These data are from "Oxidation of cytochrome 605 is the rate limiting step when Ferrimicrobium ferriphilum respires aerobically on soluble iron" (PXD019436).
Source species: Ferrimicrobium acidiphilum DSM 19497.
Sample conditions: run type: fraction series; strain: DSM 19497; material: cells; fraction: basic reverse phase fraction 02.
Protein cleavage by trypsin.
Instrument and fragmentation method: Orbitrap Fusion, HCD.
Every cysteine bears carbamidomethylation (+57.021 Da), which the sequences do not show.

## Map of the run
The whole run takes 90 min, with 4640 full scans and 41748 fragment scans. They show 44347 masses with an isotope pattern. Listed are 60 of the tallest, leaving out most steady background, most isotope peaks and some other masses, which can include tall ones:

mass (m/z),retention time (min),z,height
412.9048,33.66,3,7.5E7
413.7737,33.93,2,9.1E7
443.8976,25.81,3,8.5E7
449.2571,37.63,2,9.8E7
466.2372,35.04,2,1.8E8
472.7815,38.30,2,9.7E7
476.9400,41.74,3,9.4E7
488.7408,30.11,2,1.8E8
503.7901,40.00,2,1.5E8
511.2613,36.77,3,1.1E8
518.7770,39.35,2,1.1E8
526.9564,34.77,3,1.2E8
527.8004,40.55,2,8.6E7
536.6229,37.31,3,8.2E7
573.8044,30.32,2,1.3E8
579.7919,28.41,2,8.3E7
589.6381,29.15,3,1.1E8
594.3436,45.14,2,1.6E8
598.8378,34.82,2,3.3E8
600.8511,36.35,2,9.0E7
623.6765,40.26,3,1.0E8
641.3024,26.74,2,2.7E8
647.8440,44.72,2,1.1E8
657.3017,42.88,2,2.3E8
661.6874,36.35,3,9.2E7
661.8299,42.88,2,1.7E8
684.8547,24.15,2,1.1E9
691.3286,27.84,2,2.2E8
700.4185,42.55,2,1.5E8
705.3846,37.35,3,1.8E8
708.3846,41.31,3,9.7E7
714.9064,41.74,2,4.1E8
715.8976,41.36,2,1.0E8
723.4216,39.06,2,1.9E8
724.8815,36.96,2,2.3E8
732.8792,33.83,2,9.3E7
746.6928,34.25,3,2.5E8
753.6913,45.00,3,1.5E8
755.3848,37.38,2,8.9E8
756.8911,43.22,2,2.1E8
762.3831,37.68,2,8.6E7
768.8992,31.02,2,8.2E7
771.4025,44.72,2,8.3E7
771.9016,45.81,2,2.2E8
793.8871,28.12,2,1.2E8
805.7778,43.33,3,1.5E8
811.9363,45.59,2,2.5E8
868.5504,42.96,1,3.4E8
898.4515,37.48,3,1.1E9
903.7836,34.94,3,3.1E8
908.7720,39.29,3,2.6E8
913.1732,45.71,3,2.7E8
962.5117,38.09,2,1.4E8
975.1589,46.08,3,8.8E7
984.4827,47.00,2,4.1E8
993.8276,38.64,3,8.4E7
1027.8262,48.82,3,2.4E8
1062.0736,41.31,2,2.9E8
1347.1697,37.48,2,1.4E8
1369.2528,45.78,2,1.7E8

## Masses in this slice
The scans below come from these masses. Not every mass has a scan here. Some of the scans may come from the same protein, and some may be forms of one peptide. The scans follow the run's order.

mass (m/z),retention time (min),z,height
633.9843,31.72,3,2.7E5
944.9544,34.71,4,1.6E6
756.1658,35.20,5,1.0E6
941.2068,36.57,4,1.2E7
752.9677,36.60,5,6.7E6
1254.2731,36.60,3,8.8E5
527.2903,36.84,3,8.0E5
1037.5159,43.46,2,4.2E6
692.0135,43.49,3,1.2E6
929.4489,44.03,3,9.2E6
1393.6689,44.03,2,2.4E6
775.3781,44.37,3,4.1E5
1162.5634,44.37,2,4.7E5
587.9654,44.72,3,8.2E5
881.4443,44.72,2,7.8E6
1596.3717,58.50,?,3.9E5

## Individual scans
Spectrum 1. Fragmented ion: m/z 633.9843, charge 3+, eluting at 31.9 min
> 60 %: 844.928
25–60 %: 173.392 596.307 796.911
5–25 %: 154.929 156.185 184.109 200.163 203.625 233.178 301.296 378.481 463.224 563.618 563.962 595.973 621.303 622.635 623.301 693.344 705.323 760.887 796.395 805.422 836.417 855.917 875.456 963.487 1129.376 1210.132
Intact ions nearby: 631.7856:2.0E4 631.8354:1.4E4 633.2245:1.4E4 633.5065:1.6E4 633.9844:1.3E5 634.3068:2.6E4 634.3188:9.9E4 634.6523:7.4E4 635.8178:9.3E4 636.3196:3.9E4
Ion assignments: 184.109 (a2), 563.618 (y17+++), 595.973 (y18+++), 596.307 (y18+++ isotope), 621.303 (y6), 760.887 (y15++), 796.395 (y16++), 805.422 (y8), 836.417 (y17-NH3++), 844.928 (y17++), 963.487 (y10)
Possible peptides: {"NPPAGSYHLGTIAMANTGK": "90%"}
Protein: Peptidyl-prolyl cis-trans isomerase (cypB, A0A0D8FTG1)

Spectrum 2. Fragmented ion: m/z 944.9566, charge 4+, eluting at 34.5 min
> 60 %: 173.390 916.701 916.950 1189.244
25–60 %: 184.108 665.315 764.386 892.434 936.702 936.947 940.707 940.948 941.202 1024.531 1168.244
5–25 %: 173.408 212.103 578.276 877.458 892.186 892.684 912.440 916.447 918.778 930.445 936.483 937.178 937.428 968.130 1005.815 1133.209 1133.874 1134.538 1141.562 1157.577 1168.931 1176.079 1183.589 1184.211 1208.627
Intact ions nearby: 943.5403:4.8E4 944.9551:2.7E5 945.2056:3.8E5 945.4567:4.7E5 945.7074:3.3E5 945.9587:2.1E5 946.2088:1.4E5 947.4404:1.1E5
Ion assignments: 184.108 (a2), 212.103 (b2), 578.276 (y6), 665.315 (y7), 764.386 (y8), 877.458 (y9), 892.186 (y35++++), 892.434 (y35++++ isotope), 892.684 (y35++++ 2nd isotope), 916.447 (y36++++), 916.701 (y36++++ isotope), 916.950 (y36++++ 2nd isotope), 940.707 (prec-NH3++++), 940.948 (b19-NH3++), 1024.531 (y10), 1133.209 (y33+++), 1176.079 (y23++), 1189.244 (y35+++), 1208.627 (b12)
Possible peptides: {"NPPAGSYHLGTIAM[Oxidation]ANTGKPHSN[Deamidated]GSQFFIVSGTSGEK": "60%", "NPPAGSYHLGTIAM[Oxidation]AN[Deamidated]TGKPHSNGSQFFIVSGTSGEK": "10%", "NPPAGSYHLGTIAM[Oxidation]ANTGKPHSNGSQ[Deamidated]FFIVSGTSGEK": "10%"}
Same sequence; the site is what is uncertain.
Protein: Peptidyl-prolyl cis-trans isomerase (cypB, A0A0D8FTG1)

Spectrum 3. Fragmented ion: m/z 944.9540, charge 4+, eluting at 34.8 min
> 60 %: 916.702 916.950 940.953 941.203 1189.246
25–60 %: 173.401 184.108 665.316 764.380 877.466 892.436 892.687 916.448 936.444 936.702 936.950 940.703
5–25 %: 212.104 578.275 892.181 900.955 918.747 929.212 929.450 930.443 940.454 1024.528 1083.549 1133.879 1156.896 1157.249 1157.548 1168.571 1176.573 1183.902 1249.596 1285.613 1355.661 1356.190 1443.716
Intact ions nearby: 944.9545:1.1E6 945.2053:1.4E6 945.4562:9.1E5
Ion assignments: 184.108 (a2), 212.104 (b2), 578.275 (y6), 665.316 (y7), 764.380 (y8), 877.466 (y9), 892.181 (y35++++), 892.436 (y35++++ isotope), 892.687 (y35++++ 2nd isotope), 916.448 (y36++++), 916.702 (y36++++ isotope), 916.950 (y36++++ 2nd isotope), 940.454 (y18++), 940.703 (prec-NH3++++), 940.953 (b19-NH3++), 1024.528 (y10), 1156.896 (y34+++), 1189.246 (y35+++), 1249.596 (y24++), 1443.716 (y14)
Possible peptides: {"NPPAGSYHLGTIAM[Oxidation]ANTGKPHSN[Deamidated]GSQFFIVSGTSGEK": "75%"}
Protein: Peptidyl-prolyl cis-trans isomerase (cypB, A0A0D8FTG1), if the peptide is right

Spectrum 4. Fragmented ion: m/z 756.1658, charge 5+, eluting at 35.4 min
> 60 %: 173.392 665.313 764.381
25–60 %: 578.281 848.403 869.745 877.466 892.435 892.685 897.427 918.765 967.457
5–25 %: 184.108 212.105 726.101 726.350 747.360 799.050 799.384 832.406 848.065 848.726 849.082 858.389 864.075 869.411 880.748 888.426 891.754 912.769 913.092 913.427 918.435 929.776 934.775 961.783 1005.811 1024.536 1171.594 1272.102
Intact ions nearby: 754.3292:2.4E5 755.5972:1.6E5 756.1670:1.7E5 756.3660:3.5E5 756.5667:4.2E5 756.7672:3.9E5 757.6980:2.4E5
Ion assignments: 184.108 (a2), 212.105 (b2), 578.281 (y6), 665.313 (y7), 747.360 (y8-NH3), 764.381 (y8), 848.403 (b17-NH3++), 869.411 (b26+++), 869.745 (b26+++ isotope), 877.466 (y9), 918.435 (b27+++), 918.765 (b27+++ isotope), 967.457 (b28+++), 1024.536 (y10), 1171.594 (y11)
Possible peptides: {"NPPAGSYHLGTIAM[Oxidation]ANTGKPHSN[Deamidated]GSQFFIVSGTSGEK": "40%", "NPPAGSYHLGTIAM[Oxidation]ANTGKPHSNGSQ[Deamidated]FFIVSGTSGEK": "10%", "NPPAGSYHLGTIAM[Oxidation]AN[Deamidated]TGKPHSNGSQFFIVSGTSGEK": "5%"}
Same sequence; the site is what is uncertain.
Protein: Peptidyl-prolyl cis-trans isomerase (cypB, A0A0D8FTG1), if the peptide is right

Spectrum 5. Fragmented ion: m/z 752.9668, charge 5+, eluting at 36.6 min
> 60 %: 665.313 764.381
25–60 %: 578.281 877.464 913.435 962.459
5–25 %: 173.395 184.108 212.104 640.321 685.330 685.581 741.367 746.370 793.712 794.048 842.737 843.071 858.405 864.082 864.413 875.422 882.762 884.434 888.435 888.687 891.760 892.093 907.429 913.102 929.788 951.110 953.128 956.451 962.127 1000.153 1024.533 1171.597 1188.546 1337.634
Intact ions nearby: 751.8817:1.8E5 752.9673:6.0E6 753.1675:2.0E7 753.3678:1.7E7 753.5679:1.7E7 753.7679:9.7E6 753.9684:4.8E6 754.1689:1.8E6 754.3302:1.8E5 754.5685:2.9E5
Ion assignments: 184.108 (a2), 212.104 (b2), 578.281 (y6), 640.321 (b13++), 665.313 (y7), 685.330 (y13-NH3++), 741.367 (b15++), 746.370 (y8-H2O), 764.381 (y8), 864.082 (b26+++), 864.413 (b26+++ isotope), 877.464 (y9), 913.102 (b27+++), 913.435 (b27+++ isotope), 962.127 (b28+++), 962.459 (b28+++ isotope), 1024.533 (y10), 1171.597 (y11)
Possible peptides: {"NPPAGSYHLGTIAMANTGKPHSN[Deamidated]GSQFFIVSGTSGEK": "55%", "NPPAGSYHLGTIAMANTGKPHSNGSQ[Deamidated]FFIVSGTSGEK": "10%", "NPPAGSYHLGTIAMAN[Deamidated]TGKPHSNGSQFFIVSGTSGEK": "10%"}
Same sequence; the site is what is uncertain.
Protein: Peptidyl-prolyl cis-trans isomerase (cypB, A0A0D8FTG1), if the peptide is right

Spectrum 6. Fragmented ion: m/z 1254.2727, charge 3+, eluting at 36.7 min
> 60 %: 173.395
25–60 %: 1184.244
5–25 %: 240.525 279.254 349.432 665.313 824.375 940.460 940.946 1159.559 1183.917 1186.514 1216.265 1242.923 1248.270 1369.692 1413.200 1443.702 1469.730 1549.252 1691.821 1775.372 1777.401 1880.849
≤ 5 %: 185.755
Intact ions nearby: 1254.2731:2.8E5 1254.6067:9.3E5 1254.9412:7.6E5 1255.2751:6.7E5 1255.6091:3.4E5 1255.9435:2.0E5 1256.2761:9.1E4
Against scan 1, this peptide measures about 1860.87 Da heavier. Moved by the same mass, divided by the ion's charge: scan 1's y17++ to 1775.372 (y35++ here), y17+++ to 1183.917 (y35+++ here), y18+++ to 1216.265 (y36+++ here).
Ion assignments: 665.313 (y7), 824.375 (b8), 940.460 (y18++), 1159.559 (b23++), 1183.917 (y35+++), 1184.244 (y35+++ isotope), 1216.265 (y36+++), 1248.270 (prec-H2O+++), 1443.702 (y14), 1775.372 (y35++)
Possible peptides: {"NPPAGSYHLGTIAMANTGKPHSN[Deamidated]GSQFFIVSGTSGEK": "55%"}
Protein: Peptidyl-prolyl cis-trans isomerase (cypB, A0A0D8FTG1), if the peptide is right

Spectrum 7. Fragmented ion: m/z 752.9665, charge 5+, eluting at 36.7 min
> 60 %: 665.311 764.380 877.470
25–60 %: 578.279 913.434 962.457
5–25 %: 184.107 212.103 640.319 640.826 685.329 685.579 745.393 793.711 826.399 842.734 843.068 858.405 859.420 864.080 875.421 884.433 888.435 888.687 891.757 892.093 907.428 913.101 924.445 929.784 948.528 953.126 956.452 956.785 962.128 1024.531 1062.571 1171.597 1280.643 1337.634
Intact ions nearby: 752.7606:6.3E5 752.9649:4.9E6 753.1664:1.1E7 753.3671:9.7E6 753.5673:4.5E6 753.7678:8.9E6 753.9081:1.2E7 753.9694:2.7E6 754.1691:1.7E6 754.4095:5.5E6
Ion assignments: 184.107 (a2), 212.103 (b2), 578.279 (y6), 640.319 (b13++), 665.311 (y7), 685.329 (y13-NH3++), 764.380 (y8), 864.080 (b26+++), 877.470 (y9), 913.101 (b27+++), 913.434 (b27+++ isotope), 962.128 (b28+++), 962.457 (b28+++ isotope), 1024.531 (y10), 1171.597 (y11)
Possible peptides: {"NPPAGSYHLGTIAMANTGKPHSN[Deamidated]GSQFFIVSGTSGEK": "25%", "NPPAGSYHLGTIAMANTGKPHSNGSQ[Deamidated]FFIVSGTSGEK": "5%", "NPPAGSYHLGTIAMAN[Deamidated]TGKPHSNGSQFFIVSGTSGEK": "5%"}
Same sequence; the site is what is uncertain.
Protein: Peptidyl-prolyl cis-trans isomerase (cypB, A0A0D8FTG1), if the peptide is right

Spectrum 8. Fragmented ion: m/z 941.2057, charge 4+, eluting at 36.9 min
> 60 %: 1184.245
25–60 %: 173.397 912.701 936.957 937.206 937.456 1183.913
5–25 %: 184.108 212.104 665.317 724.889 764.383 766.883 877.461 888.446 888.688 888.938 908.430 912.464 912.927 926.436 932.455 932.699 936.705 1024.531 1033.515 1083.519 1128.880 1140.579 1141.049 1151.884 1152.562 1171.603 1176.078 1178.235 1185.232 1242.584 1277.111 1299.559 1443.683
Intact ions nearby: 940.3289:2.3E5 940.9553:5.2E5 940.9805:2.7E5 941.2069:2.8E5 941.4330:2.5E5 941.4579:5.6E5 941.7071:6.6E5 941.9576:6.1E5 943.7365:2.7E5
Ion assignments: 184.108 (a2), 212.104 (b2), 665.317 (y7), 764.383 (y8), 877.461 (y9), 932.455 (b19-H2O++), 936.705 (prec-NH3++++), 936.957 (prec-NH3++++ isotope), 937.206 (prec-NH3++++ 2nd isotope), 937.456 (b9), 1024.531 (y10), 1083.519 (y21++), 1171.603 (y11), 1176.078 (y23++), 1183.913 (y35+++), 1184.245 (y35+++ isotope), 1277.111 (y25++)
Possible peptides: {"NPPAGSYHLGTIAMANTGKPHSN[Deamidated]GSQFFIVSGTSGEK picked at isotope +1": "75%", "NPPAGSYHLGTIAMAN[Deamidated]TGKPHSNGSQFFIVSGTSGEK picked at isotope +1": "10%"}
Protein: Peptidyl-prolyl cis-trans isomerase (cypB, A0A0D8FTG1)

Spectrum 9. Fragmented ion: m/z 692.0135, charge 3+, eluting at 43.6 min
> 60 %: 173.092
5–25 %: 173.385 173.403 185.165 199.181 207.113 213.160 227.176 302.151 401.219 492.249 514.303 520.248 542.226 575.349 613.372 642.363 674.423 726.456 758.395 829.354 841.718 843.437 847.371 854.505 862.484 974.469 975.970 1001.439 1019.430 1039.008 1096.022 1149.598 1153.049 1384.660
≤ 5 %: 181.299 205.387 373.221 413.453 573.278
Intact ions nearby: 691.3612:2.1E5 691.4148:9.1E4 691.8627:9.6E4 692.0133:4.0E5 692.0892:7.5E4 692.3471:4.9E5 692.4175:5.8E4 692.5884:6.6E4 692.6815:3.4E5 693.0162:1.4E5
Ion assignments: 173.092 (y2), 185.165 (a2), 213.160 (b2), 302.151 (internal PGF), 401.219 (internal PGFV), 514.303 (b5), 613.372 (b6), 642.363 (internal PGFVIQ), 726.456 (b7), 854.505 (b8), 1001.439 (y10-H2O)
Possible peptides: {"VIPGFVIQGGSPTNNDFGTPG": "90%"}
Protein: Peptidyl-prolyl cis-trans isomerase (cypB, A0A0D8FTG1)

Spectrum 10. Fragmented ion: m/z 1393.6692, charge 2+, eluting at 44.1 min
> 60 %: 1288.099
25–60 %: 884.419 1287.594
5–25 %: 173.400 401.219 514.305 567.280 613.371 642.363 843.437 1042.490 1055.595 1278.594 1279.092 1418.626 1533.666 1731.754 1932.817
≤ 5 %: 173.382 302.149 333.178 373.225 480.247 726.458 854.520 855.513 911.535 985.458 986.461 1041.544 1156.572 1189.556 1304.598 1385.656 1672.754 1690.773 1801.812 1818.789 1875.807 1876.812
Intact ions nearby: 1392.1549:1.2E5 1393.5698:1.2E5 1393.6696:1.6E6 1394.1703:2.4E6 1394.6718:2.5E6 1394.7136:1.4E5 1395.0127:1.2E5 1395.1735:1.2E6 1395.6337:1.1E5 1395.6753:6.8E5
Against scan 9, this peptide measures about 712.31 Da heavier. Shared peaks include that scan's b5, b6, b7 and b8.
Ion assignments: 302.149 (internal PGF), 333.178 (y3), 401.219 (internal PGFV), 480.247 (y4), 514.305 (b5), 567.280 (y5), 613.371 (b6), 642.363 (internal PGFVIQ), 726.458 (b7), 854.520 (b8), 884.419 (y8), 911.535 (b9), 985.458 (y9), 1042.490 (y10), 1055.595 (b11), 1189.556 (y11), 1278.594 (y25-H2O++), 1279.092 (y25-NH3++), 1287.594 (y25++), 1288.099 (y25++ isotope), 1304.598 (y12), 1418.626 (y13), 1533.666 (y14), 1731.754 (y16), 1818.789 (y17), 1875.807 (y18), 1876.812 (y18 isotope), 1932.817 (y19)
Possible peptides: {"VIPGFVIQGGSPTN[Deamidated]NDFGTPGYSFADK": "95%"}
Protein: Peptidyl-prolyl cis-trans isomerase (cypB, A0A0D8FTG1)

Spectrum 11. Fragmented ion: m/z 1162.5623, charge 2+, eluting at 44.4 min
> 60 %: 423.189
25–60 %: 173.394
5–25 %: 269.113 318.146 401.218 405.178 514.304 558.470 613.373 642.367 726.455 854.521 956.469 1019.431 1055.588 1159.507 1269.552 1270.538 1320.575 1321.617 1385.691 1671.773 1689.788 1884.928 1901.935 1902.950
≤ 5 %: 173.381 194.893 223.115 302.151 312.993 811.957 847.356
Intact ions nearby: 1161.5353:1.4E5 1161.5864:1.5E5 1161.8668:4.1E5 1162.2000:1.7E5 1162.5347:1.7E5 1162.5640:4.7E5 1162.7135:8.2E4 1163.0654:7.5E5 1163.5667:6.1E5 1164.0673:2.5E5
Compared with scan 9, this peptide measures about 250.09 Da heavier. Recurring here: scan 9's b5, b6, b7 and b8. Moved by the same mass: scan 9's y2 to 423.189 (y4 here).
Ion assignments: 269.113 (y2), 302.151 (internal PGF), 318.146 (internal PGY), 401.218 (internal PGFV), 405.178 (y4-H2O), 423.189 (y4), 514.304 (b5), 613.373 (b6), 642.367 (internal PGFVIQ), 726.455 (b7), 854.521 (b8), 1055.588 (b11), 1269.552 (y12), 1884.928 (b19-NH3), 1901.935 (b19), 1902.950 (b19 isotope)
Possible peptides: {"VIPGFVIQGGSPTNNDFGTPGYS": "90%"}
Protein: Peptidyl-prolyl cis-trans isomerase (cypB, A0A0D8FTG1)

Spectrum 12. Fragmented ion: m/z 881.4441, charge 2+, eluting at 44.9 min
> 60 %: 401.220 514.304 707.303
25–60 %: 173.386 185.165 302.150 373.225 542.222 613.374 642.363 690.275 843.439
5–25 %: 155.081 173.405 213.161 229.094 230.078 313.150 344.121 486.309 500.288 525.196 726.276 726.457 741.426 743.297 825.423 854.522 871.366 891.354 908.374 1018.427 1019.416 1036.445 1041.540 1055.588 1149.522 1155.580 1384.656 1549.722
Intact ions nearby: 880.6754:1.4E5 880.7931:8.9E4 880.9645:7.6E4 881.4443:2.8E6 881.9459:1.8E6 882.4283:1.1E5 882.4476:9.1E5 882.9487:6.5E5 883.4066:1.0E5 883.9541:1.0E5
Against scan 9, the neutral mass is about 312.15 Da lighter. The peaks in common include that scan's b2, b5, b6, b7 and b8.
Ion assignments: 155.081 (internal PG), 185.165 (a2), 213.161 (b2), 229.094 (internal NN), 230.078 (internal ND), 302.150 (internal PGF), 313.150 (internal PTN), 344.121 (internal NND), 401.220 (internal PGFV), 486.309 (a5), 514.304 (b5), 542.222 (internal PTNND), 613.374 (b6), 642.363 (internal PGFVIQ), 690.275 (y6-NH3), 707.303 (y6), 726.457 (b7), 854.522 (b8), 891.354 (y9-NH3), 908.374 (y9), 1018.427 (y10-H2O), 1019.416 (y10-NH3), 1036.445 (y10), 1055.588 (b11), 1149.522 (y11), 1549.722 (y15)
Possible peptides: {"VIPGFVIQGGSPTNNDF": "90%"}
Protein: Peptidyl-prolyl cis-trans isomerase (cypB, A0A0D8FTG1)

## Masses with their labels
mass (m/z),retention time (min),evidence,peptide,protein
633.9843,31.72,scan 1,NPPAGSYHLGTIAMANTGK,cypB
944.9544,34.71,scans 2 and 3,NPPAGSYHLGTIAM[Oxidation]ANTGKPHSN[Deamidated]GSQFFIVSGTSGEK (uncertain),"cypB, if the peptide is right"
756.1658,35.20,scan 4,NPPAGSYHLGTIAM[Oxidation]ANTGKPHSN[Deamidated]GSQFFIVSGTSGEK (only a guess),"cypB, if the peptide is right"
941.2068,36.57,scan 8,NPPAGSYHLGTIAMANTGKPHSN[Deamidated]GSQFFIVSGTSGEK picked at isotope +1 (uncertain),cypB
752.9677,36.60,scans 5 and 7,NPPAGSYHLGTIAMANTGKPHSN[Deamidated]GSQFFIVSGTSGEK (uncertain),"cypB, if the peptide is right"
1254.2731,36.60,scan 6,NPPAGSYHLGTIAMANTGKPHSN[Deamidated]GSQFFIVSGTSGEK (uncertain),"cypB, if the peptide is right"
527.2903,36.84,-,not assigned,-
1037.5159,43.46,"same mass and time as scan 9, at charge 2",VIPGFVIQGGSPTNNDFGTPG,cypB
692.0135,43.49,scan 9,VIPGFVIQGGSPTNNDFGTPG,cypB
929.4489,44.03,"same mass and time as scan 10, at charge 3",VIPGFVIQGGSPTN[Deamidated]NDFGTPGYSFADK,cypB
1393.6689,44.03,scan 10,VIPGFVIQGGSPTN[Deamidated]NDFGTPGYSFADK,cypB
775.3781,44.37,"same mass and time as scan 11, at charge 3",VIPGFVIQGGSPTNNDFGTPGYS,cypB
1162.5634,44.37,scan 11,VIPGFVIQGGSPTNNDFGTPGYS,cypB
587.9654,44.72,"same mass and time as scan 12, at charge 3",VIPGFVIQGGSPTNNDF,cypB
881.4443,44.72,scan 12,VIPGFVIQGGSPTNNDF,cypB
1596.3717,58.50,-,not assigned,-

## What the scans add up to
- Scans 1, 2, 8, 9, 10, 11 and 12: 6 peptides of Peptidyl-prolyl cis-trans isomerase (cypB, A0A0D8FTG1). These scans cover residues 151-214 of its 264 residues. Scans 3, 4, 5, 6 and 7 may belong here too.